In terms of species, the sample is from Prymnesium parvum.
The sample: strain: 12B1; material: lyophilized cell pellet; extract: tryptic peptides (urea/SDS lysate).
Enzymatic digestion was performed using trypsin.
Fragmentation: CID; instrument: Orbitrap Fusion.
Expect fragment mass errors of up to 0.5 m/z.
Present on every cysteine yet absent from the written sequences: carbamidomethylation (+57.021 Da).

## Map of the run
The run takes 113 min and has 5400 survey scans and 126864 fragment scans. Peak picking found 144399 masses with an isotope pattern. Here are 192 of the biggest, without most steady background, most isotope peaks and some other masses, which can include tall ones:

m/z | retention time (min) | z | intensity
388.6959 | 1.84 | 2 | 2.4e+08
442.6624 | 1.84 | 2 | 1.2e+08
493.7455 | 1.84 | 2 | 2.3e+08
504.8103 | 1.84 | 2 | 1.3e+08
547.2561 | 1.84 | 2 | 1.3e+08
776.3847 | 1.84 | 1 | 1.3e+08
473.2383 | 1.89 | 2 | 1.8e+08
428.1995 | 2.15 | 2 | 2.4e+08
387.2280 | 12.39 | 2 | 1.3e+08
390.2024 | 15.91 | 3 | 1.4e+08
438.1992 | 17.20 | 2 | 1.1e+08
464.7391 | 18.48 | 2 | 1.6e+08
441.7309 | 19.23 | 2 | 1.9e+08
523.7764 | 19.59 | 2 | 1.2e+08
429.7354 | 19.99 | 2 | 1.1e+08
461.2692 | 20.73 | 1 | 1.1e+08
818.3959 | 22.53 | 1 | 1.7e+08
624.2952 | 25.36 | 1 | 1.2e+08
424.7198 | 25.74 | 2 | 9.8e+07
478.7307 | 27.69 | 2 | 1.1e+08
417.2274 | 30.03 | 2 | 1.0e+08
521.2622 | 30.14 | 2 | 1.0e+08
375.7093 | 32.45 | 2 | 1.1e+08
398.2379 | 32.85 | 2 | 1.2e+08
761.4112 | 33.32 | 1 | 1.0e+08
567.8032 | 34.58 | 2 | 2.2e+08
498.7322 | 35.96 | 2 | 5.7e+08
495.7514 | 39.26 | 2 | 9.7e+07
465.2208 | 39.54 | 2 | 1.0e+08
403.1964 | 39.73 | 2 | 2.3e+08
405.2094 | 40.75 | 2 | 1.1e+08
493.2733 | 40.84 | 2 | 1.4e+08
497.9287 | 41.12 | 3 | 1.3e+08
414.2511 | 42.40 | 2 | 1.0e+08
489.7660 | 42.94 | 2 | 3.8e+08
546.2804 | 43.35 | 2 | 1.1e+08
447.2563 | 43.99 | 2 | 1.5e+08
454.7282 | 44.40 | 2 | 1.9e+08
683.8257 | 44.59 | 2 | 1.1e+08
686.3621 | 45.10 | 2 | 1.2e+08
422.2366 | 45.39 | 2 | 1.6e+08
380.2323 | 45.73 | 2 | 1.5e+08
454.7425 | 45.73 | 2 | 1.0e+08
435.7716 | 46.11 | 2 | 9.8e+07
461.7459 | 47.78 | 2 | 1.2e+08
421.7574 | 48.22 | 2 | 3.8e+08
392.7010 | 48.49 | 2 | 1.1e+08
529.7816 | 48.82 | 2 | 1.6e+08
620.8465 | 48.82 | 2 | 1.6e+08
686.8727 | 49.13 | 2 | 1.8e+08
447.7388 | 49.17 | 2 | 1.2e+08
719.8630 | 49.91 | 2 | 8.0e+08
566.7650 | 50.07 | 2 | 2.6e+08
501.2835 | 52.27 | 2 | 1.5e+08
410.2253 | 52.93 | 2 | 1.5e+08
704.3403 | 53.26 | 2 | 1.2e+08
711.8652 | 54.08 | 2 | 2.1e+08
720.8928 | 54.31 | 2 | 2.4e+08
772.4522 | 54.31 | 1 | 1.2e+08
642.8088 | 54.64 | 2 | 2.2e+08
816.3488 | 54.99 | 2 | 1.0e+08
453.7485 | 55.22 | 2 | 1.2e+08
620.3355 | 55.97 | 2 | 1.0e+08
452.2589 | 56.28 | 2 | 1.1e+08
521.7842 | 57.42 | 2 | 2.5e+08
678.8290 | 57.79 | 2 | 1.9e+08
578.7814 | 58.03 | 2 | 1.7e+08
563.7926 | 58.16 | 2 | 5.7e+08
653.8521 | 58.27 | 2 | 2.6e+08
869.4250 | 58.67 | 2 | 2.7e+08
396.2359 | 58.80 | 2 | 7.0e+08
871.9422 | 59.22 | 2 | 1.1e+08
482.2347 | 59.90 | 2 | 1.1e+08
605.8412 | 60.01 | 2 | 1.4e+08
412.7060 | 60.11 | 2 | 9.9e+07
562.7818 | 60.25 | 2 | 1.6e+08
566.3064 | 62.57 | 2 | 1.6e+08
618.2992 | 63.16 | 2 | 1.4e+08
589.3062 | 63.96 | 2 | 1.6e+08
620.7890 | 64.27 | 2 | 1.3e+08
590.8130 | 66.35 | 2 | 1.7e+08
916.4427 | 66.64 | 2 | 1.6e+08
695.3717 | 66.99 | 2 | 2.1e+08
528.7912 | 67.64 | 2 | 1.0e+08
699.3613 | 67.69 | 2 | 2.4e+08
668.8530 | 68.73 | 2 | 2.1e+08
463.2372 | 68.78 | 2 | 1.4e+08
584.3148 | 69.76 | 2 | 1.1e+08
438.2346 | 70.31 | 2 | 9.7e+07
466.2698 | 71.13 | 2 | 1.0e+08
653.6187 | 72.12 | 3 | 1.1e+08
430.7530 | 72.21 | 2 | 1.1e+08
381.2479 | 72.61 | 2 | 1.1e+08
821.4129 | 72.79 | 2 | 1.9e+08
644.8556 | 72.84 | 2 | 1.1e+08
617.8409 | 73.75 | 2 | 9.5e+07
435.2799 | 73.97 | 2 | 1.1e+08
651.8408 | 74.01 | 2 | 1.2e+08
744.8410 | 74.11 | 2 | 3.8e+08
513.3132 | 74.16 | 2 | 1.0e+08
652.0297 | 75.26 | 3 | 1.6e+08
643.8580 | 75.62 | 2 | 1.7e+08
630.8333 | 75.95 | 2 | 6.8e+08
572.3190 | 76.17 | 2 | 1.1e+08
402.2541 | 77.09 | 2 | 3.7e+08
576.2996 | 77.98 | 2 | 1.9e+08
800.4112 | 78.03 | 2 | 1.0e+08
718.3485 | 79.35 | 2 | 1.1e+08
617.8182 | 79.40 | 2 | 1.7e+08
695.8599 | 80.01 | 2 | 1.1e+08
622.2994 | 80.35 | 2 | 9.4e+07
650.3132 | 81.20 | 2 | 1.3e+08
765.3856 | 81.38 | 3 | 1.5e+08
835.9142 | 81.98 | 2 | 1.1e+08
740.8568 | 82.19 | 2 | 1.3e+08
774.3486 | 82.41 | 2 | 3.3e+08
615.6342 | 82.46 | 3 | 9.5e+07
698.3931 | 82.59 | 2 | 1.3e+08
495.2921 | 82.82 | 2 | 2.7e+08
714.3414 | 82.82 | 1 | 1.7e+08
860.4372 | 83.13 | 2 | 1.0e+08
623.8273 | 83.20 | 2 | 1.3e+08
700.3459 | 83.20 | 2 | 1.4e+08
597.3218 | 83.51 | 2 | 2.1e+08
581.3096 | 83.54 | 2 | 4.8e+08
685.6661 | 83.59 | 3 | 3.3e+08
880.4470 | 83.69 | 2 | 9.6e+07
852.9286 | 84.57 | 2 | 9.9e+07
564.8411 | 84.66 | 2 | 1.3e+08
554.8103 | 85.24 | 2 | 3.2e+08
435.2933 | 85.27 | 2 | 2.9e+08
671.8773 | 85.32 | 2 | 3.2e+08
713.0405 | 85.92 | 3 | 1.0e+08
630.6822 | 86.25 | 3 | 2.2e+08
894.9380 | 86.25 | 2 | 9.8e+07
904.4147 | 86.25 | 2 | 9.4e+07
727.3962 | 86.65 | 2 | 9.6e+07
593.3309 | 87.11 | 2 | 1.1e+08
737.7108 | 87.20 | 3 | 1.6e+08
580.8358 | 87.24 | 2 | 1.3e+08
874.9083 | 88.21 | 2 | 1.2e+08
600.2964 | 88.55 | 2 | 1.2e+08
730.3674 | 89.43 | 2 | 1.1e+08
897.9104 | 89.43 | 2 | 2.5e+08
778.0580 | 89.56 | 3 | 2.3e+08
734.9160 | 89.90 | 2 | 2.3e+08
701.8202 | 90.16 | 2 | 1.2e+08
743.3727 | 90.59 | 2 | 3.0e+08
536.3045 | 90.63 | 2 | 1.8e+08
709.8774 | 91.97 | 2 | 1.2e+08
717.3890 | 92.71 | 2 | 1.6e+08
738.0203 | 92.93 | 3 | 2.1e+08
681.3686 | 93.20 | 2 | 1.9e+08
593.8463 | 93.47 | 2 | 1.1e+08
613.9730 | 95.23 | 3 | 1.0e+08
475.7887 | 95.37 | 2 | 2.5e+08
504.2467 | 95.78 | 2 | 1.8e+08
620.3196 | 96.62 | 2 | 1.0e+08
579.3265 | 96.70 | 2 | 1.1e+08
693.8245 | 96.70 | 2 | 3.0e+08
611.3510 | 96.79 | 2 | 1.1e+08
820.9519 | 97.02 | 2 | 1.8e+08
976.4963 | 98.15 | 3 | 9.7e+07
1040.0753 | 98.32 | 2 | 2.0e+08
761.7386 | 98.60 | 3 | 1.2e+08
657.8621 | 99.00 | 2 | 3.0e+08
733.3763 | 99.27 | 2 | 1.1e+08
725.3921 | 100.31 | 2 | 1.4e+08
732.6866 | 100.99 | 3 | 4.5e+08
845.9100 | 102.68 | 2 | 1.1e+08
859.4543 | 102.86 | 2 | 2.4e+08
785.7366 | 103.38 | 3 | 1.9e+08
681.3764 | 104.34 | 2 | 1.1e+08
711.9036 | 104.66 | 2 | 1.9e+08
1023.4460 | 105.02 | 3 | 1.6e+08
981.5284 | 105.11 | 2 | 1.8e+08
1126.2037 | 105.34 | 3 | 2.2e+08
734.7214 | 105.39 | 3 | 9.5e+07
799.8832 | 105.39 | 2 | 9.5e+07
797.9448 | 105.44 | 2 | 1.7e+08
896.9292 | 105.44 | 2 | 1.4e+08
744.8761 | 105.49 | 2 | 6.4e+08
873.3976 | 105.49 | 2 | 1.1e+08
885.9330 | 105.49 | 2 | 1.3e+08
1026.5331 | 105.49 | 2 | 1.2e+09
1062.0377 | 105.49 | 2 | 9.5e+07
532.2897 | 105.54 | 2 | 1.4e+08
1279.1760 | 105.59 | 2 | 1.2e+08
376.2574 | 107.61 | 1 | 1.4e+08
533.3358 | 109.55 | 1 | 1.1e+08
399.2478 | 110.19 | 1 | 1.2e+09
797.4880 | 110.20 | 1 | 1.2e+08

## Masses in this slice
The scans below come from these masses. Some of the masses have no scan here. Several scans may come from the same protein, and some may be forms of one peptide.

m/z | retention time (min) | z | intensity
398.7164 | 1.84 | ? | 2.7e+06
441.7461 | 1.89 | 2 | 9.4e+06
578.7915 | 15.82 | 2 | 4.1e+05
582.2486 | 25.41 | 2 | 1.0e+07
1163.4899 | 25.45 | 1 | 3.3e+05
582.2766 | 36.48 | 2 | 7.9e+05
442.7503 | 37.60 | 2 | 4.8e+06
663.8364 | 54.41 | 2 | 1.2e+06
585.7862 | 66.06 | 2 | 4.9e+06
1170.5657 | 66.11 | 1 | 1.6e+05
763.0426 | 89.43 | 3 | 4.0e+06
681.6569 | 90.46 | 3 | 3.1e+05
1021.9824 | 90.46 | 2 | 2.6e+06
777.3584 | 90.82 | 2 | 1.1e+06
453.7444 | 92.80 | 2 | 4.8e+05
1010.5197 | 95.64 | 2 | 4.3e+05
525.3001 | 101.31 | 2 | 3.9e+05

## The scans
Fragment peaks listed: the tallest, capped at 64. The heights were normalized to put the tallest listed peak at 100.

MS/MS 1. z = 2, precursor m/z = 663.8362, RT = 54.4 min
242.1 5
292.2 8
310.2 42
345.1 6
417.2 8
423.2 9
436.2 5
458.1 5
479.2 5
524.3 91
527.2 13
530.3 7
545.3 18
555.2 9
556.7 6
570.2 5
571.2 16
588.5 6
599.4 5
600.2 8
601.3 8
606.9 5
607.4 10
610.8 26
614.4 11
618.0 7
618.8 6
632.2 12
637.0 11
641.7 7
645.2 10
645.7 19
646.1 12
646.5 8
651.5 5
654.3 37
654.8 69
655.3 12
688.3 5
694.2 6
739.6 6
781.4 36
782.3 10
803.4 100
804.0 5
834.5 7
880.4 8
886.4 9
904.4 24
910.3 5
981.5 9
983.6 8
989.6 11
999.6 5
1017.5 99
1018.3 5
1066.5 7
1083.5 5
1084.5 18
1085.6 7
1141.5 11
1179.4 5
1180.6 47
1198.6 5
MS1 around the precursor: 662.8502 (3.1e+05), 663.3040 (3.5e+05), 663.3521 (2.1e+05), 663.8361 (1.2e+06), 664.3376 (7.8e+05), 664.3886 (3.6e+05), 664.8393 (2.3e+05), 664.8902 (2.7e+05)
Candidate sequences:
  RMEIASDTLYK [high, 99%]
Protein: pyruvate dehydrogenase (acetyl-transferring) (AB1Y20_023430, A0AB34JG81)
Assignments:
242.1 5 ?
292.2 8 y2-H2O
310.2 42 y2
345.1 6 ?
417.2 8 b3
423.2 9 y3
436.2 5 ?
458.1 5 ?
479.2 5 ?
524.3 91 y4
527.2 13 ?
530.3 7 b4
545.3 18 ?
555.2 9 ?
556.7 6 ?
570.2 5 ?
571.2 16 ?
588.5 6 ?
599.4 5 ?
600.2 8 ?
601.3 8 b5
606.9 5 ?
607.4 10 ?
610.8 26 ?
614.4 11 ?
618.0 7 ?
618.8 6 ?
632.2 12 ?
637.0 11 ?
641.7 7 ?
645.2 10 ?
645.7 19 ?
646.1 12 ?
646.5 8 ?
651.5 5 ?
654.3 37 ?
654.8 69 precursor-H2O 2+
655.3 12 ?
688.3 5 b6
694.2 6 ?
739.6 6 ?
781.4 36 ?
782.3 10 ?
803.4 100 b7
804.0 5 ?
834.5 7 ?
880.4 8 ?
886.4 9 b8-H2O
904.4 24 b8
910.3 5 ?
981.5 9 ?
983.6 8 ?
989.6 11 a9
999.6 5 b9-H2O
1017.5 99 b9
1018.3 5 ?
1066.5 7 ?
1083.5 5 ?
1084.5 18 ?
1085.6 7 ?
1141.5 11 ?
1179.4 5 ?
1180.6 47 b10
1198.6 5 ?

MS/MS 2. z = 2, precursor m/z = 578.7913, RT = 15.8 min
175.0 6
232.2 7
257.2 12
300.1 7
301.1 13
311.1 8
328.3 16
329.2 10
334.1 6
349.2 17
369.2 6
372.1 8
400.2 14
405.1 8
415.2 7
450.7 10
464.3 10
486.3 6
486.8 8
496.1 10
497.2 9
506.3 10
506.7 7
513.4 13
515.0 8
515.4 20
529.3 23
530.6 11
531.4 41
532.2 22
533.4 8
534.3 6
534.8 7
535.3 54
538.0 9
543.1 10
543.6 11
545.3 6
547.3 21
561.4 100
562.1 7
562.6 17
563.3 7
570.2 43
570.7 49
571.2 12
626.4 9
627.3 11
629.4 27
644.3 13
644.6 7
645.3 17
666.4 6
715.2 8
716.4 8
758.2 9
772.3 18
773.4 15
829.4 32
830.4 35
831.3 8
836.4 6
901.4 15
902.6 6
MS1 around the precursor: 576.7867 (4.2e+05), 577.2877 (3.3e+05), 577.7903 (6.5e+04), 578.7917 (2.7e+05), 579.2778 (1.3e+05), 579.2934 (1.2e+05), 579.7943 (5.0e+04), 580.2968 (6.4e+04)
Candidate sequences:
  AGQAGGAINNAGR [high, 99%]
Protein: Right handed beta helix domain-containing protein (AB1Y20_013960, A0AB34IHZ4)
Assignments:
175.0 6 y1
232.2 7 y2
257.2 12 b3
300.1 7 ?
301.1 13 ?
311.1 8 b4-NH3
328.3 16 b4
329.2 10 ?
334.1 6 ?
349.2 17 ?
369.2 6 ?
372.1 8 ?
400.2 14 y4-NH3
405.1 8 ?
415.2 7 y9 2+
450.7 10 ?
464.3 10 ?
486.3 6 ?
486.8 8 ?
496.1 10 ?
497.2 9 ?
506.3 10 ?
506.7 7 ?
513.4 13 b7 or y5-H2O
515.0 8 y11 2+
515.4 20 ?
529.3 23 ?
530.6 11 ?
531.4 41 y5
532.2 22 ?
533.4 8 ?
534.3 6 ?
534.8 7 ?
535.3 54 ?
538.0 9 ?
543.1 10 ?
543.6 11 y12 2+
545.3 6 ?
547.3 21 ?
561.4 100 ?
562.1 7 ?
562.6 17 ?
563.3 7 ?
570.2 43 precursor-H2O 2+
570.7 49 precursor-NH3 2+
571.2 12 ?
626.4 9 b8
627.3 11 ?
629.4 27 ?
644.3 13 y6
644.6 7 ?
645.3 17 ?
666.4 6 ?
715.2 8 ?
716.4 8 ?
758.2 9 ?
772.3 18 y8
773.4 15 ?
829.4 32 y9
830.4 35 ?
831.3 8 ?
836.4 6 b10-H2O
901.4 15 ?
902.6 6 ?

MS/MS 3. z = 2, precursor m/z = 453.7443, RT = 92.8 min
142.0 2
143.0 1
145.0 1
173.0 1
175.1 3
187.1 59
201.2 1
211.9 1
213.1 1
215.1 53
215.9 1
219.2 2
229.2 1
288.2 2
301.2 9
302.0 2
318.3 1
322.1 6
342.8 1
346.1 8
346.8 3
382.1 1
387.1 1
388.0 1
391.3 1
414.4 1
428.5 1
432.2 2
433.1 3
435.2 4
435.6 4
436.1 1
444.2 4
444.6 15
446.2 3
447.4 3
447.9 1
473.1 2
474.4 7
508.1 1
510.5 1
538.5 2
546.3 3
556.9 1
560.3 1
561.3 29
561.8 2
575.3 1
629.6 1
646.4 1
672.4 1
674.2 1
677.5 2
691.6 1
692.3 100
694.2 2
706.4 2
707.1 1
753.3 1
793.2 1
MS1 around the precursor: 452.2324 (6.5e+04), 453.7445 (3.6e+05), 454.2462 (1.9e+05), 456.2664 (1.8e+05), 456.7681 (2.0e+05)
Candidate sequences:
  TLMSWLR [high, 99%]
Protein: DUF202 domain-containing protein (AB1Y20_023188, A0AB34JDZ3)
Assignments:
142.0 2 ?
143.0 1 ?
145.0 1 ?
173.0 1 ?
175.1 3 y1
187.1 59 a2
201.2 1 ?
211.9 1 ?
213.1 1 ?
215.1 53 b2
215.9 1 ?
219.2 2 ?
229.2 1 ?
288.2 2 ?
301.2 9 ?
302.0 2 ?
318.3 1 ?
322.1 6 ?
342.8 1 ?
346.1 8 b3
346.8 3 y5 2+
382.1 1 ?
387.1 1 ?
388.0 1 ?
391.3 1 ?
414.4 1 ?
428.5 1 ?
432.2 2 ?
433.1 3 b4
435.2 4 ?
435.6 4 ?
436.1 1 ?
444.2 4 ?
444.6 15 precursor-H2O 2+
446.2 3 ?
447.4 3 ?
447.9 1 ?
473.1 2 ?
474.4 7 y3
508.1 1 ?
510.5 1 ?
538.5 2 ?
546.3 3 ?
556.9 1 ?
560.3 1 ?
561.3 29 y4
561.8 2 ?
575.3 1 ?
629.6 1 ?
646.4 1 ?
672.4 1 ?
674.2 1 ?
677.5 2 ?
691.6 1 ?
692.3 100 y5
694.2 2 ?
706.4 2 ?
707.1 1 ?
753.3 1 ?
793.2 1 ?

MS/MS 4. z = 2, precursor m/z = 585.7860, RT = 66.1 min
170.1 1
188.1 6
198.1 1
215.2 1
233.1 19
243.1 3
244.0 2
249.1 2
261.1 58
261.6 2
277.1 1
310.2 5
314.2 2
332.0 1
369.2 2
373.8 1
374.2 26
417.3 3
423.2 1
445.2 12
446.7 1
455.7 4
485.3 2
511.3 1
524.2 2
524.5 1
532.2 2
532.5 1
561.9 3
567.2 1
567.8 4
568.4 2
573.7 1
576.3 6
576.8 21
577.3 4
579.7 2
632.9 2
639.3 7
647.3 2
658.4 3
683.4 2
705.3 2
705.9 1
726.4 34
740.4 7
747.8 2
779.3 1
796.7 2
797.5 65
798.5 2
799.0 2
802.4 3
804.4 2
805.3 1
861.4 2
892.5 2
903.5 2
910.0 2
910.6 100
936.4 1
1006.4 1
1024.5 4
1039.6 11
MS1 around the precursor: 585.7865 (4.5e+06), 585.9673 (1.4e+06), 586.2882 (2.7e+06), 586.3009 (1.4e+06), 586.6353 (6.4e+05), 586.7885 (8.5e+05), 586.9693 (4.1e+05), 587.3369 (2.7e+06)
Relative to scan 1, the neutral mass is about 156.10 Da lighter. The peaks in common include scan 1's y2 and y4. Moved by the same mass: that scan's b3 to 261.1 (b2 here), b4 to 374.2 (b3 here), b5 to 445.2 (b4 here), b9 to 861.4 (b8 here), b10 to 1024.5 (b9 here).
Candidate sequences:
  MEIASDTLYK [high, 99%]
Protein: pyruvate dehydrogenase (acetyl-transferring) (AB1Y20_023430, A0AB34JG81)
Assignments:
170.1 1 ?
188.1 6 ?
198.1 1 ?
215.2 1 ?
233.1 19 a2
243.1 3 b2-H2O
244.0 2 ?
249.1 2 ?
261.1 58 b2
261.6 2 ?
277.1 1 ?
310.2 5 y2
314.2 2 ?
332.0 1 ?
369.2 2 ?
373.8 1 ?
374.2 26 b3
417.3 3 a4
423.2 1 ?
445.2 12 b4
446.7 1 ?
455.7 4 y8 2+
485.3 2 ?
511.3 1 ?
524.2 2 y4
524.5 1 ?
532.2 2 ?
532.5 1 ?
561.9 3 ?
567.2 1 ?
567.8 4 ?
568.4 2 ?
573.7 1 ?
576.3 6 ?
576.8 21 precursor-H2O 2+
577.3 4 ?
579.7 2 ?
632.9 2 ?
639.3 7 y5
647.3 2 ?
658.4 3 ?
683.4 2 ?
705.3 2 ?
705.9 1 ?
726.4 34 y6
740.4 7 ?
747.8 2 ?
779.3 1 ?
796.7 2 ?
797.5 65 y7
798.5 2 y7 iso1
799.0 2 ?
802.4 3 ?
804.4 2 ?
805.3 1 ?
861.4 2 b8
892.5 2 y8-H2O
903.5 2 ?
910.0 2 ?
910.6 100 y8
936.4 1 ?
1006.4 1 ?
1024.5 4 b9
1039.6 11 y9

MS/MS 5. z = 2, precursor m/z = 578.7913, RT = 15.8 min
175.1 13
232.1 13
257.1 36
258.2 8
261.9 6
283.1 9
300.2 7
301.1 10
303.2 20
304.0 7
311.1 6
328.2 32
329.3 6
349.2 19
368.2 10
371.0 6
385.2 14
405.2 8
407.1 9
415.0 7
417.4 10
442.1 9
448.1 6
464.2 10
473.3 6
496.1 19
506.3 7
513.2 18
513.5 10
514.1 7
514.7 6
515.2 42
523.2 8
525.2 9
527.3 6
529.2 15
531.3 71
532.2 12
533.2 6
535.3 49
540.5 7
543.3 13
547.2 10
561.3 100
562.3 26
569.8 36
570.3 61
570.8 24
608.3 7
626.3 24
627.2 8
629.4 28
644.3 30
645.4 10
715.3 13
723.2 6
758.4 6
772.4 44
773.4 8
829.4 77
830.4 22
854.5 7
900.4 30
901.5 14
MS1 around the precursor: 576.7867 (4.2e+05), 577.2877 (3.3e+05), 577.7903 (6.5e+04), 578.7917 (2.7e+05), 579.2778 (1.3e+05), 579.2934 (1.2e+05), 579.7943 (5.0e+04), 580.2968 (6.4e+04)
The same precursor as scan 2 and at about the same time. The peaks in common include that scan's y1, y2, y5, y6, y8, y9, y11 2+ and y12 2+.
Candidate sequences:
  AGQAGGAINNAGR [high, 99%]
Protein: Right handed beta helix domain-containing protein (AB1Y20_013960, A0AB34IHZ4)
Assignments:
175.1 13 y1
232.1 13 y2
257.1 36 b3
258.2 8 ?
261.9 6 ?
283.1 9 ?
300.2 7 a4
301.1 10 ?
303.2 20 y3
304.0 7 ?
311.1 6 b4-NH3
328.2 32 b4
329.3 6 ?
349.2 19 ?
368.2 10 ?
371.0 6 ?
385.2 14 b5
405.2 8 ?
407.1 9 ?
415.0 7 ?
417.4 10 ?
442.1 9 b6
448.1 6 ?
464.2 10 ?
473.3 6 ?
496.1 19 b7-NH3
506.3 7 ?
513.2 18 b7
513.5 10 ?
514.1 7 ?
514.7 6 ?
515.2 42 y11 2+
523.2 8 ?
525.2 9 ?
527.3 6 ?
529.2 15 ?
531.3 71 y5
532.2 12 y5 iso1
533.2 6 ?
535.3 49 ?
540.5 7 ?
543.3 13 y12 2+
547.2 10 ?
561.3 100 ?
562.3 26 ?
569.8 36 precursor-H2O 2+
570.3 61 ?
570.8 24 ?
608.3 7 b8-H2O
626.3 24 b8
627.2 8 ?
629.4 28 ?
644.3 30 y6
645.4 10 y6 iso1
715.3 13 y7
723.2 6 ?
758.4 6 ?
772.4 44 y8
773.4 8 y8 iso1
829.4 77 y9
830.4 22 y9 iso1
854.5 7 ?
900.4 30 y10
901.5 14 y10 iso1

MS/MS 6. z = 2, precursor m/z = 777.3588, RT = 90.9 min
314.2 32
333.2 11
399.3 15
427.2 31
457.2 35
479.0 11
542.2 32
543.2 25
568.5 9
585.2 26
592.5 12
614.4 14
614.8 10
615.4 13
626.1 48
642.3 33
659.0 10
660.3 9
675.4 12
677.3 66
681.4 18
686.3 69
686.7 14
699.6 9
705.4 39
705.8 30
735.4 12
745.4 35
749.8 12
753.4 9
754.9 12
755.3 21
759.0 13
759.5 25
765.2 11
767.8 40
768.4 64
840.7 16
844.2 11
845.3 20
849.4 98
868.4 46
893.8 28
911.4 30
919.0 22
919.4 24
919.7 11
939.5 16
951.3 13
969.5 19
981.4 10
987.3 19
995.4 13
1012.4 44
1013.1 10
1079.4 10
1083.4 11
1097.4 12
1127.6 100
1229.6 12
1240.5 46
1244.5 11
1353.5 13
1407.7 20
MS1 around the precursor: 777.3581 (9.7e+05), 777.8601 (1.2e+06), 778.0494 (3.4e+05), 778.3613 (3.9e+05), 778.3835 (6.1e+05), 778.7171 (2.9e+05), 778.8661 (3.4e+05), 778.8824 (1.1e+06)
Candidate sequences:
  AELLDYYTQM[Oxidation]YK [high, 99%]
Protein: pyruvate dehydrogenase (acetyl-transferring) (AB1Y20_023430, A0AB34JG81)
Assignments:
314.2 32 b3
333.2 11 ?
399.3 15 a4
427.2 31 b4
457.2 35 y3
479.0 11 ?
542.2 32 b5
543.2 25 ?
568.5 9 ?
585.2 26 y4
592.5 12 ?
614.4 14 ?
614.8 10 ?
615.4 13 ?
626.1 48 ?
642.3 33 ?
659.0 10 ?
660.3 9 ?
675.4 12 ?
677.3 66 y10 2+
681.4 18 ?
686.3 69 y5
686.7 14 ?
699.6 9 ?
705.4 39 b6
705.8 30 ?
735.4 12 ?
745.4 35 ?
749.8 12 ?
753.4 9 ?
754.9 12 ?
755.3 21 ?
759.0 13 ?
759.5 25 ?
765.2 11 ?
767.8 40 ?
768.4 64 precursor-H2O 2+
840.7 16 ?
844.2 11 ?
845.3 20 ?
849.4 98 y6
868.4 46 b7
893.8 28 ?
911.4 30 ?
919.0 22 ?
919.4 24 ?
919.7 11 ?
939.5 16 ?
951.3 13 ?
969.5 19 b8
981.4 10 ?
987.3 19 ?
995.4 13 y7-NH3
1012.4 44 y7
1013.1 10 ?
1079.4 10 ?
1083.4 11 ?
1097.4 12 b9
1127.6 100 y8
1229.6 12 ?
1240.5 46 y9
1244.5 11 b10
1353.5 13 ?
1407.7 20 b11

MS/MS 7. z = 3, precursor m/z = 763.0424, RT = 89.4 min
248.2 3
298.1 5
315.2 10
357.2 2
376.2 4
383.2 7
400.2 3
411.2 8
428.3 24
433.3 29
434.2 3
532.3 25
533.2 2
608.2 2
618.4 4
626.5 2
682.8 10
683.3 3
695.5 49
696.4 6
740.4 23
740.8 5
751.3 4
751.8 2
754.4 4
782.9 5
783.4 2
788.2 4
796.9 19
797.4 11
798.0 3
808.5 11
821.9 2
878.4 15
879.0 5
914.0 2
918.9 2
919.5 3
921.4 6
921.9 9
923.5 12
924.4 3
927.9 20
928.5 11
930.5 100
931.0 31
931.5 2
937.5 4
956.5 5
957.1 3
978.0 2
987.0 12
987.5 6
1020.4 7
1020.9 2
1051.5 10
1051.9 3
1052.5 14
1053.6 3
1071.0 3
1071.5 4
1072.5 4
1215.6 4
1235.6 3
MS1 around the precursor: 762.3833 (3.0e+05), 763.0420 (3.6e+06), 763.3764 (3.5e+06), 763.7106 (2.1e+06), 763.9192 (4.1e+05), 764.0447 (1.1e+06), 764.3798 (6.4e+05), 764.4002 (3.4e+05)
Candidate sequences:
  ANELPPAHELYEDIYVGQTK [high, 99%]
Protein: pyruvate dehydrogenase (acetyl-transferring) (AB1Y20_023430, A0AB34JG81)
Assignments:
248.2 3 y2
298.1 5 b3-NH3
315.2 10 b3
357.2 2 ?
376.2 4 y3
383.2 7 ?
400.2 3 a4
411.2 8 b4-NH3
428.3 24 b4
433.3 29 y4
434.2 3 y4 iso1
532.3 25 y5
533.2 2 y5 iso1
608.2 2 ?
618.4 4 b11 2+
626.5 2 ?
682.8 10 b12 2+
683.3 3 ?
695.5 49 y6
696.4 6 y6 iso1
740.4 23 b13 2+
740.8 5 ?
751.3 4 ?
751.8 2 ?
754.4 4 ?
782.9 5 ?
783.4 2 ?
788.2 4 ?
796.9 19 b14 2+
797.4 11 ?
798.0 3 ?
808.5 11 y7
821.9 2 ?
878.4 15 b15 2+
879.0 5 ?
914.0 2 ?
918.9 2 ?
919.5 3 ?
921.4 6 ?
921.9 9 y16-NH3 2+ or y16-H2O 2+
923.5 12 y8
924.4 3 y8 iso1
927.9 20 b16 2+
928.5 11 ?
930.5 100 y16 2+
931.0 31 ?
931.5 2 ?
937.5 4 ?
956.5 5 b17 2+
957.1 3 ?
978.0 2 ?
987.0 12 y17 2+
987.5 6 ?
1020.4 7 b18 2+
1020.9 2 ?
1051.5 10 y18 2+
1051.9 3 ?
1052.5 14 y9
1053.6 3 y9 iso1
1071.0 3 b19 2+
1071.5 4 ?
1072.5 4 ?
1215.6 4 y10
1235.6 3 b11

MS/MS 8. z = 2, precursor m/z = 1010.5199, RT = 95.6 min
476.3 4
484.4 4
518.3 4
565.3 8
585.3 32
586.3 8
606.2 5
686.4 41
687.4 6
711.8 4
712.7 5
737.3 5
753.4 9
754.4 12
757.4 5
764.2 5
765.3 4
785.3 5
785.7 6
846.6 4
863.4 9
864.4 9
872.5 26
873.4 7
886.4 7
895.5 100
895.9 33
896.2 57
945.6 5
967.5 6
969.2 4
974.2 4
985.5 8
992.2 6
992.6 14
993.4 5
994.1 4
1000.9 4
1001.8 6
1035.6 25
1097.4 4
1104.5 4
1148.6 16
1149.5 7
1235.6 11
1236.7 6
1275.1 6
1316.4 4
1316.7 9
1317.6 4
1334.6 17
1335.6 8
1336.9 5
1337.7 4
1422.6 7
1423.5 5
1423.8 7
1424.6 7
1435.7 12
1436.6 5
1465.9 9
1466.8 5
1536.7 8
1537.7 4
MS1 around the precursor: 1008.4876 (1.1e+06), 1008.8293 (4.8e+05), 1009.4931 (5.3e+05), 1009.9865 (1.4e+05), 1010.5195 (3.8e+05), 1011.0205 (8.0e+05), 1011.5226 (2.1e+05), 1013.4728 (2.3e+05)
Candidate sequences:
  MVPGVAETSIYSVTPLGGGGK [high, 99%]
Protein: Coenzyme Q-binding protein COQ10 START domain-containing protein (AB1Y20_015228, A0AB34JWG1)
Assignments:
476.3 4 ?
484.4 4 b5
518.3 4 y11 2+
565.3 8 ?
585.3 32 y7
586.3 8 y7 iso1
606.2 5 ?
686.4 41 y8
687.4 6 y8 iso1
711.8 4 ?
712.7 5 ?
737.3 5 ?
753.4 9 ?
754.4 12 ?
757.4 5 a8
764.2 5 ?
765.3 4 ?
785.3 5 ?
785.7 6 ?
846.6 4 ?
863.4 9 ?
864.4 9 ?
872.5 26 y10 or b9
873.4 7 ?
886.4 7 ?
895.5 100 y19 2+
895.9 33 ?
896.2 57 ?
945.6 5 ?
967.5 6 b10-H2O
969.2 4 ?
974.2 4 ?
985.5 8 b10
992.2 6 ?
992.6 14 ?
993.4 5 ?
994.1 4 ?
1000.9 4 ?
1001.8 6 ?
1035.6 25 y11
1097.4 4 ?
1104.5 4 ?
1148.6 16 y12 or b11
1149.5 7 ?
1235.6 11 y13 or b12
1236.7 6 ?
1275.1 6 ?
1316.4 4 ?
1316.7 9 b13-H2O
1317.6 4 b13-H2O iso1
1334.6 17 b13
1335.6 8 b13 iso1
1336.9 5 ?
1337.7 4 ?
1422.6 7 ?
1423.5 5 ?
1423.8 7 ?
1424.6 7 ?
1435.7 12 b14
1436.6 5 b14 iso1
1465.9 9 y15
1466.8 5 y15 iso1
1536.7 8 y16
1537.7 4 y16 iso1

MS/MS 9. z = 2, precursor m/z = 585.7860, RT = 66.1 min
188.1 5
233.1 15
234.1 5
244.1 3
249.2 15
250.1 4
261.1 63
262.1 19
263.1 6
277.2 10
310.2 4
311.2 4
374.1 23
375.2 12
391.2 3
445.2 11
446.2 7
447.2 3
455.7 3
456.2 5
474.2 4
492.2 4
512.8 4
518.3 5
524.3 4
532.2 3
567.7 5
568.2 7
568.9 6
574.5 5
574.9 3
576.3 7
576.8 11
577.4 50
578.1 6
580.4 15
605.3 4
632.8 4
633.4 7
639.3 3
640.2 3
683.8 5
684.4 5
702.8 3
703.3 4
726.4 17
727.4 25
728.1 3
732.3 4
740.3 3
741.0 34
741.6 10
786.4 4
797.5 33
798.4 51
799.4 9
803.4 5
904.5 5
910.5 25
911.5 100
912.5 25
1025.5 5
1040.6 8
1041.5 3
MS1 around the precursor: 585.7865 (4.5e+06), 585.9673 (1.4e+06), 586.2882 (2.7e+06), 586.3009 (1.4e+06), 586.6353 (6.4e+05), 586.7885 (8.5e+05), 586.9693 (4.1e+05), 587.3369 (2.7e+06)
The same precursor as scan 4 and at about the same time. Recurring here: scan 4's b3, b4, y2, y4, y5, y6, y7 and y8.
Candidate sequences:
  MEIASDTLYK [high, 99%]
Protein: pyruvate dehydrogenase (acetyl-transferring) (AB1Y20_023430, A0AB34JG81)
Assignments:
188.1 5 ?
233.1 15 a2
234.1 5 ?
244.1 3 ?
249.2 15 ?
250.1 4 ?
261.1 63 b2
262.1 19 ?
263.1 6 ?
277.2 10 ?
310.2 4 y2
311.2 4 ?
374.1 23 b3
375.2 12 ?
391.2 3 ?
445.2 11 b4
446.2 7 ?
447.2 3 ?
455.7 3 ?
456.2 5 ?
474.2 4 ?
492.2 4 ?
512.8 4 ?
518.3 5 ?
524.3 4 y4
532.2 3 b5
567.7 5 ?
568.2 7 ?
568.9 6 ?
574.5 5 ?
574.9 3 ?
576.3 7 ?
576.8 11 precursor-H2O 2+
577.4 50 ?
578.1 6 ?
580.4 15 ?
605.3 4 ?
632.8 4 ?
633.4 7 ?
639.3 3 y5
640.2 3 ?
683.8 5 ?
684.4 5 ?
702.8 3 ?
703.3 4 ?
726.4 17 y6
727.4 25 ?
728.1 3 ?
732.3 4 ?
740.3 3 ?
741.0 34 ?
741.6 10 ?
786.4 4 ?
797.5 33 y7
798.4 51 ?
799.4 9 ?
803.4 5 ?
904.5 5 ?
910.5 25 y8
911.5 100 ?
912.5 25 ?
1025.5 5 ?
1040.6 8 ?
1041.5 3 ?

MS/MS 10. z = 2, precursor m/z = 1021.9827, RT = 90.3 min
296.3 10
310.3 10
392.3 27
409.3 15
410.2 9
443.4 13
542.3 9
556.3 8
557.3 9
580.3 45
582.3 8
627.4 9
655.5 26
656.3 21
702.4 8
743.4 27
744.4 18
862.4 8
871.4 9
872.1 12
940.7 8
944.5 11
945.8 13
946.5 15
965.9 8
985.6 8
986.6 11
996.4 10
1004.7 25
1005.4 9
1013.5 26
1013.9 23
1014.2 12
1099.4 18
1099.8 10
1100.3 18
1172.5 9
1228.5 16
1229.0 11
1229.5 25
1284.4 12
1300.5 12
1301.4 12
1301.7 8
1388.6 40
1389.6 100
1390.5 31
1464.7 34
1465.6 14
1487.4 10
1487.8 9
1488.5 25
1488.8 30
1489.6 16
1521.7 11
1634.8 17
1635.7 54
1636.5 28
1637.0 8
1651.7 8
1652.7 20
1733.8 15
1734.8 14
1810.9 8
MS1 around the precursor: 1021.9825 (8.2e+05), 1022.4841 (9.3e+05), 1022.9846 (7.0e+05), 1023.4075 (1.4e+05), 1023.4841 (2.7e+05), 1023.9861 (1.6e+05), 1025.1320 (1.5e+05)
Candidate sequences:
  LPVVFVCENNQYGMGTSK [high, 99%]
Protein: pyruvate dehydrogenase (acetyl-transferring) (AB1Y20_023430, A0AB34JG81)
Assignments:
296.3 10 ?
310.3 10 b3
392.3 27 y4
409.3 15 b4
410.2 9 ?
443.4 13 ?
542.3 9 ?
556.3 8 b5
557.3 9 ?
580.3 45 y6
582.3 8 ?
627.4 9 a6
655.5 26 b6
656.3 21 ?
702.4 8 ?
743.4 27 y7
744.4 18 ?
862.4 8 ?
871.4 9 y8
872.1 12 ?
940.7 8 ?
944.5 11 b8
945.8 13 ?
946.5 15 ?
965.9 8 ?
985.6 8 y9
986.6 11 ?
996.4 10 ?
1004.7 25 ?
1005.4 9 ?
1013.5 26 ?
1013.9 23 ?
1014.2 12 ?
1099.4 18 y10
1099.8 10 ?
1100.3 18 ?
1172.5 9 b10
1228.5 16 y11
1229.0 11 ?
1229.5 25 ?
1284.4 12 ?
1300.5 12 b11
1301.4 12 b11 iso1
1301.7 8 ?
1388.6 40 y12
1389.6 100 ?
1390.5 31 ?
1464.7 34 ?
1465.6 14 ?
1487.4 10 ?
1487.8 9 y13
1488.5 25 ?
1488.8 30 ?
1489.6 16 ?
1521.7 11 ?
1634.8 17 y14 or b14-NH3
1635.7 54 ?
1636.5 28 ?
1637.0 8 ?
1651.7 8 b14
1652.7 20 ?
1733.8 15 y15
1734.8 14 y15 iso1
1810.9 8 ?

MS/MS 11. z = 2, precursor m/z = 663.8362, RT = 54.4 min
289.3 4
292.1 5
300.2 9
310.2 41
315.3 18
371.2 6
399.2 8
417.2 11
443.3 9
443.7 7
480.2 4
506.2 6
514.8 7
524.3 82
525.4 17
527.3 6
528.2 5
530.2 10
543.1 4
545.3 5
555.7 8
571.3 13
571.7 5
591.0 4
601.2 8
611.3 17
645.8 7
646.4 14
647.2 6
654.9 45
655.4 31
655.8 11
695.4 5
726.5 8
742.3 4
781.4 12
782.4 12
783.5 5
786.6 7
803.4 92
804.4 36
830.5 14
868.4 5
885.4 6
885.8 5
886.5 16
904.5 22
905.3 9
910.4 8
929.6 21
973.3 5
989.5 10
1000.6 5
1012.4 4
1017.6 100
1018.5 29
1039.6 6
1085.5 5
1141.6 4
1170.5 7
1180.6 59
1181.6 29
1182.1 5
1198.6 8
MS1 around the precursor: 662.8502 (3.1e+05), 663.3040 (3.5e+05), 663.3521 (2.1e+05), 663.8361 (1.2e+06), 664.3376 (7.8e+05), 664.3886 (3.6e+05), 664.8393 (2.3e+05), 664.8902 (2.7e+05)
The same precursor as scan 1 and at about the same time. Shared peaks include scan 1's b4, b5, b7, b8, b9, b10, y2 and y4.
Candidate sequences:
  RMEIASDTLYK [high, 99%]
Protein: pyruvate dehydrogenase (acetyl-transferring) (AB1Y20_023430, A0AB34JG81)
Assignments:
289.3 4 ?
292.1 5 ?
300.2 9 ?
310.2 41 y2
315.3 18 ?
371.2 6 ?
399.2 8 ?
417.2 11 b3
443.3 9 ?
443.7 7 ?
480.2 4 ?
506.2 6 y4-H2O
514.8 7 ?
524.3 82 y4
525.4 17 y4 iso1
527.3 6 ?
528.2 5 ?
530.2 10 b4
543.1 4 ?
545.3 5 ?
555.7 8 ?
571.3 13 ?
571.7 5 ?
591.0 4 ?
601.2 8 b5
611.3 17 ?
645.8 7 ?
646.4 14 ?
647.2 6 ?
654.9 45 precursor-H2O 2+
655.4 31 ?
655.8 11 ?
695.4 5 ?
726.5 8 y6
742.3 4 ?
781.4 12 ?
782.4 12 ?
783.5 5 ?
786.6 7 ?
803.4 92 b7
804.4 36 b7 iso1
830.5 14 ?
868.4 5 ?
885.4 6 ?
885.8 5 ?
886.5 16 b8-H2O
904.5 22 b8
905.3 9 ?
910.4 8 y8
929.6 21 ?
973.3 5 ?
989.5 10 a9
1000.6 5 b9-NH3
1012.4 4 ?
1017.6 100 b9
1018.5 29 b9 iso1
1039.6 6 y9
1085.5 5 ?
1141.6 4 ?
1170.5 7 y10
1180.6 59 b10
1181.6 29 b10 iso1
1182.1 5 ?
1198.6 8 ?

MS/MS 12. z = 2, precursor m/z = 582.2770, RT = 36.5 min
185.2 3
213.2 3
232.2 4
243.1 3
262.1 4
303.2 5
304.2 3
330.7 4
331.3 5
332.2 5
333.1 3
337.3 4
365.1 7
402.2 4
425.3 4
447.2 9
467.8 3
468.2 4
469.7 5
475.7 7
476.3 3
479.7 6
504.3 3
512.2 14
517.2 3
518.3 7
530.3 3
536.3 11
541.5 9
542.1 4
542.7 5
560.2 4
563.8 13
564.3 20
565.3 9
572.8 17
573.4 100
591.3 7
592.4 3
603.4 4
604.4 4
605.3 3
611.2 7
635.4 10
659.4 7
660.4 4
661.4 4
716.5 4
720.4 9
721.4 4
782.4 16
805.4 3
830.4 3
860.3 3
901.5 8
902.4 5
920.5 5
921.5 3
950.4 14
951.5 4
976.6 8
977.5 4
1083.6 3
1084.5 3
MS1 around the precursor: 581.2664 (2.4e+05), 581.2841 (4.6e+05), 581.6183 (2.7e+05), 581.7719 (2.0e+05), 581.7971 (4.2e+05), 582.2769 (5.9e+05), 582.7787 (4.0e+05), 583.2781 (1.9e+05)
Candidate sequences: no confident match

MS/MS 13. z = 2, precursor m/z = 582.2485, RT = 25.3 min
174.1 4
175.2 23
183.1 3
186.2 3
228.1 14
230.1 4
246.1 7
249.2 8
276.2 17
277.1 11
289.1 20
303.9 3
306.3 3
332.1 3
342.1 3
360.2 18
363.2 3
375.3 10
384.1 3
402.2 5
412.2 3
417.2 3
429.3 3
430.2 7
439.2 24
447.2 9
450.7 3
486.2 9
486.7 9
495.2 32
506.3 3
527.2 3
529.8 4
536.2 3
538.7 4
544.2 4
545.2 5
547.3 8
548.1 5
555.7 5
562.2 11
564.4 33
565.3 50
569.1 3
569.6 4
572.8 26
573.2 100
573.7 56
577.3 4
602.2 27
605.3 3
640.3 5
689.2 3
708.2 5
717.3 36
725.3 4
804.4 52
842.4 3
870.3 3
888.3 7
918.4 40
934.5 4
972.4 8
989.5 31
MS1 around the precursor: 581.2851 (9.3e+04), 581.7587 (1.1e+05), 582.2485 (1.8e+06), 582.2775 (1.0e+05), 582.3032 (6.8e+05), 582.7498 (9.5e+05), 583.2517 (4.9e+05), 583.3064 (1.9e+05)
Candidate sequences:
  SSANSDYYTR [high, 99%]
Protein: pyruvate dehydrogenase (acetyl-transferring) (AB1Y20_023430, A0AB34JG81)
Assignments:
174.1 4 ?
175.2 23 y1 or b2
183.1 3 ?
186.2 3 ?
228.1 14 b3-H2O
230.1 4 ?
246.1 7 b3
249.2 8 ?
276.2 17 y2
277.1 11 ?
289.1 20 ?
303.9 3 ?
306.3 3 ?
332.1 3 a4
342.1 3 b4-H2O
360.2 18 b4
363.2 3 ?
375.3 10 ?
384.1 3 ?
402.2 5 ?
412.2 3 ?
417.2 3 ?
429.3 3 b5-H2O
430.2 7 b5-NH3
439.2 24 y3
447.2 9 b5
450.7 3 ?
486.2 9 y8-H2O 2+
486.7 9 ?
495.2 32 y8 2+
506.3 3 ?
527.2 3 ?
529.8 4 ?
536.2 3 ?
538.7 4 ?
544.2 4 b6-H2O
545.2 5 b6-NH3
547.3 8 ?
548.1 5 ?
555.7 5 ?
562.2 11 b6
564.4 33 ?
565.3 50 ?
569.1 3 ?
569.6 4 ?
572.8 26 ?
573.2 100 precursor-H2O 2+
573.7 56 ?
577.3 4 ?
602.2 27 y4
605.3 3 ?
640.3 5 ?
689.2 3 ?
708.2 5 b7-NH3
717.3 36 y5
725.3 4 b7
804.4 52 y6
842.4 3 ?
870.3 3 ?
888.3 7 b8
918.4 40 y7
934.5 4 ?
972.4 8 b9-NH3 or y8-NH3
989.5 31 y8

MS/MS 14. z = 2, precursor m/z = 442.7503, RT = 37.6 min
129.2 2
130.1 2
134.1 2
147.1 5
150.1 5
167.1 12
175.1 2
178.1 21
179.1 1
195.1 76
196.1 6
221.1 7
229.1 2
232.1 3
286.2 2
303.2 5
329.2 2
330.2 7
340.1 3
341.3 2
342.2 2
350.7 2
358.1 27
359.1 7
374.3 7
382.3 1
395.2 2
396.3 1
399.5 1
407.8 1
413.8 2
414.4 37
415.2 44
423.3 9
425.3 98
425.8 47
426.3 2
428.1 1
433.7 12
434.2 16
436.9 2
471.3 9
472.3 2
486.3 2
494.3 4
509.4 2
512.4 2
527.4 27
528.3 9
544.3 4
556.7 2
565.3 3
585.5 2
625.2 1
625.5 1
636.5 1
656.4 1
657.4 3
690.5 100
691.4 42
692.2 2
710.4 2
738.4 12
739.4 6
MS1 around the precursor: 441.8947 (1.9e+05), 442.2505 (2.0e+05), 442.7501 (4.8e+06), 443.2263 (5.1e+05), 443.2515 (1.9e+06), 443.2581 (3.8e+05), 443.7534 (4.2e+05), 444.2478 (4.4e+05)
Candidate sequences:
  GHYIPGIK [high, 99%]
Protein: pyruvate dehydrogenase (acetyl-transferring) (AB1Y20_023430, A0AB34JG81)
Assignments:
129.2 2 ?
130.1 2 y1-NH3
134.1 2 ?
147.1 5 y1
150.1 5 ?
167.1 12 a2
175.1 2 ?
178.1 21 b2-NH3
179.1 1 ?
195.1 76 b2
196.1 6 ?
221.1 7 ?
229.1 2 ?
232.1 3 ?
286.2 2 ?
303.2 5 ?
329.2 2 ?
330.2 7 a3
340.1 3 b3-H2O
341.3 2 ?
342.2 2 ?
350.7 2 ?
358.1 27 b3
359.1 7 b3 iso1
374.3 7 ?
382.3 1 ?
395.2 2 ?
396.3 1 ?
399.5 1 ?
407.8 1 ?
413.8 2 ?
414.4 37 y4
415.2 44 ?
423.3 9 ?
425.3 98 ?
425.8 47 ?
426.3 2 ?
428.1 1 ?
433.7 12 precursor-H2O 2+
434.2 16 ?
436.9 2 ?
471.3 9 b4
472.3 2 b4 iso1
486.3 2 ?
494.3 4 ?
509.4 2 ?
512.4 2 ?
527.4 27 y5
528.3 9 y5 iso1
544.3 4 ?
556.7 2 ?
565.3 3 ?
585.5 2 ?
625.2 1 ?
625.5 1 ?
636.5 1 ?
656.4 1 ?
657.4 3 ?
690.5 100 y6
691.4 42 y6 iso1
692.2 2 ?
710.4 2 ?
738.4 12 b7
739.4 6 b7 iso1

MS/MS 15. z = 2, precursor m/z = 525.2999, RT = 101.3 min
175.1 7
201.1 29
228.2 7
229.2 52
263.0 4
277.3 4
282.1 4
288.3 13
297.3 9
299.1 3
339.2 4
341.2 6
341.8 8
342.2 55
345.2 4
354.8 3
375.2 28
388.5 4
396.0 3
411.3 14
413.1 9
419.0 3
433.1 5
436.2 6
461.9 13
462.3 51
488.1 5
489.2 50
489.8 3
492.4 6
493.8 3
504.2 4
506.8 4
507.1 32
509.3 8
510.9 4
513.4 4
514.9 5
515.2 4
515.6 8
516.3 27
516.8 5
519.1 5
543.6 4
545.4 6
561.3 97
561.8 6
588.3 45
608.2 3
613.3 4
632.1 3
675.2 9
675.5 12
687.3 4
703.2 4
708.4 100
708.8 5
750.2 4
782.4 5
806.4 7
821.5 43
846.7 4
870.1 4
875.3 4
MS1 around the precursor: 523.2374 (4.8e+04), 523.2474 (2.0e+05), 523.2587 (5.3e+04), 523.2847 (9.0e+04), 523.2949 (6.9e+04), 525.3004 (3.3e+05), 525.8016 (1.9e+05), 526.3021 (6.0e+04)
Candidate sequences:
  DLLFVSSLR [high, 99%]
Protein: DUF202 domain-containing protein (AB1Y20_023188, A0AB34JDZ3)
Assignments:
175.1 7 y1
201.1 29 a2
228.2 7 ?
229.2 52 b2
263.0 4 ?
277.3 4 ?
282.1 4 ?
288.3 13 y2
297.3 9 ?
299.1 3 ?
339.2 4 ?
341.2 6 ?
341.8 8 ?
342.2 55 b3
345.2 4 ?
354.8 3 ?
375.2 28 y3
388.5 4 ?
396.0 3 ?
411.3 14 y7 2+
413.1 9 ?
419.0 3 ?
433.1 5 ?
436.2 6 ?
461.9 13 ?
462.3 51 y4
488.1 5 ?
489.2 50 b4
489.8 3 ?
492.4 6 ?
493.8 3 ?
504.2 4 ?
506.8 4 ?
507.1 32 ?
509.3 8 ?
510.9 4 ?
513.4 4 ?
514.9 5 ?
515.2 4 ?
515.6 8 ?
516.3 27 precursor-H2O 2+
516.8 5 ?
519.1 5 ?
543.6 4 ?
545.4 6 ?
561.3 97 y5
561.8 6 ?
588.3 45 b5
608.2 3 ?
613.3 4 ?
632.1 3 ?
675.2 9 ?
675.5 12 b6
687.3 4 ?
703.2 4 ?
708.4 100 y6
708.8 5 ?
750.2 4 ?
782.4 5 ?
806.4 7 ?
821.5 43 y7
846.7 4 ?
870.1 4 ?
875.3 4 ?

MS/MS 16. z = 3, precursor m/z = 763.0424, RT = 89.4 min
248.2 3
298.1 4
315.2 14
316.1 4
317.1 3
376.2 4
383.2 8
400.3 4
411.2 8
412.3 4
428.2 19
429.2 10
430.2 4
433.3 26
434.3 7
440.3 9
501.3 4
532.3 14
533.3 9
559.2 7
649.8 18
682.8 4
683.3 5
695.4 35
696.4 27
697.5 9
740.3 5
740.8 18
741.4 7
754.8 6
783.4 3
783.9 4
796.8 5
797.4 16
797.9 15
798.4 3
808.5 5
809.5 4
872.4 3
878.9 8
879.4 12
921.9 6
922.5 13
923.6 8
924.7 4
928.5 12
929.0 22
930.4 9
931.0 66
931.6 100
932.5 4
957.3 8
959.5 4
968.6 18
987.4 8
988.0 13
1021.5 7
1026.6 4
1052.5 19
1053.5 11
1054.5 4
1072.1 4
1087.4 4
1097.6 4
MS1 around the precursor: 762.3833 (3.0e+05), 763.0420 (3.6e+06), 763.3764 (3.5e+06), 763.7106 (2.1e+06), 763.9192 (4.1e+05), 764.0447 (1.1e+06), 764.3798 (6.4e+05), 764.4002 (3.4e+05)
Same precursor as scan 7 and at about the same time. The peaks in common include that scan's y3, y4, y5, y6, y7, y9, y16 2+ and y17 2+.
Candidate sequences:
  ANELPPAHELYEDIYVGQTK [high, 99%]
Protein: pyruvate dehydrogenase (acetyl-transferring) (AB1Y20_023430, A0AB34JG81)
Assignments:
248.2 3 y2
298.1 4 b3-NH3
315.2 14 b3
316.1 4 ?
317.1 3 ?
376.2 4 y3
383.2 8 ?
400.3 4 a4
411.2 8 b4-NH3
412.3 4 ?
428.2 19 b4
429.2 10 ?
430.2 4 ?
433.3 26 y4
434.3 7 y4 iso1
440.3 9 ?
501.3 4 ?
532.3 14 y5
533.3 9 ?
559.2 7 ?
649.8 18 ?
682.8 4 b12 2+
683.3 5 ?
695.4 35 y6
696.4 27 ?
697.5 9 ?
740.3 5 ?
740.8 18 b13 2+
741.4 7 ?
754.8 6 ?
783.4 3 ?
783.9 4 ?
796.8 5 b14 2+
797.4 16 ?
797.9 15 y13 2+
798.4 3 ?
808.5 5 y7
809.5 4 ?
872.4 3 ?
878.9 8 ?
879.4 12 ?
921.9 6 ?
922.5 13 ?
923.6 8 ?
924.7 4 ?
928.5 12 ?
929.0 22 ?
930.4 9 ?
931.0 66 y16 2+
931.6 100 a9
932.5 4 ?
957.3 8 ?
959.5 4 b9
968.6 18 ?
987.4 8 y17 2+
988.0 13 ?
1021.5 7 ?
1026.6 4 ?
1052.5 19 y9
1053.5 11 y9 iso1
1054.5 4 ?
1072.1 4 ?
1087.4 4 ?
1097.6 4 ?

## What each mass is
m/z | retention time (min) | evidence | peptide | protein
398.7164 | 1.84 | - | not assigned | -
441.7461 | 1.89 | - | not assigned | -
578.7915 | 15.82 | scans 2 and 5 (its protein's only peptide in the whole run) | AGQAGGAINNAGR | Right handed beta helix domain-containing protein (A0AB34IHZ4) (rests on one peptide)
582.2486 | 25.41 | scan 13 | SSANSDYYTR | pyruvate dehydrogenase (acetyl-transferring) (A0AB34JG81)
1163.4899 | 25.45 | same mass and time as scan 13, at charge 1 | SSANSDYYTR | pyruvate dehydrogenase (acetyl-transferring) (A0AB34JG81)
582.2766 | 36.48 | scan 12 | not assigned | -
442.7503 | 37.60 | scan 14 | GHYIPGIK | pyruvate dehydrogenase (acetyl-transferring) (A0AB34JG81)
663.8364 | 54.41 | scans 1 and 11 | RMEIASDTLYK | pyruvate dehydrogenase (acetyl-transferring) (A0AB34JG81)
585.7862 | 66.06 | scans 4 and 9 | MEIASDTLYK | pyruvate dehydrogenase (acetyl-transferring) (A0AB34JG81)
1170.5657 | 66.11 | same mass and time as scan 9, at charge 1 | MEIASDTLYK | pyruvate dehydrogenase (acetyl-transferring) (A0AB34JG81)
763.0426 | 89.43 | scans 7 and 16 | ANELPPAHELYEDIYVGQTK | pyruvate dehydrogenase (acetyl-transferring) (A0AB34JG81)
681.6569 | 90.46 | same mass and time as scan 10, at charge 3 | LPVVFVCENNQYGMGTSK | pyruvate dehydrogenase (acetyl-transferring) (A0AB34JG81)
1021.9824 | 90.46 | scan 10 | LPVVFVCENNQYGMGTSK | pyruvate dehydrogenase (acetyl-transferring) (A0AB34JG81)
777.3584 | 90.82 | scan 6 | AELLDYYTQM[Oxidation]YK | pyruvate dehydrogenase (acetyl-transferring) (A0AB34JG81)
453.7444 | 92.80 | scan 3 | TLMSWLR | DUF202 domain-containing protein (A0AB34JDZ3)
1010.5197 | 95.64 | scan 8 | MVPGVAETSIYSVTPLGGGGK | Coenzyme Q-binding protein COQ10 START domain-containing protein (A0AB34JWG1)
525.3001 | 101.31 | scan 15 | DLLFVSSLR | DUF202 domain-containing protein (A0AB34JDZ3)

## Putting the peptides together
- Scans 1, 4, 6, 7, 9, 10, 11, 13, 14 and 16: 7 peptides of pyruvate dehydrogenase (acetyl-transferring) (AB1Y20_023430, A0AB34JG81). These scans cover residues 60-71, 74-84, 236-253, 256-273 and 374-393 of its 413 residues.
- Scans 3 and 15: 2 peptides of DUF202 domain-containing protein (AB1Y20_023188, A0AB34JDZ3). These scans cover residues 21-27 and 337-345 of its 431 residues.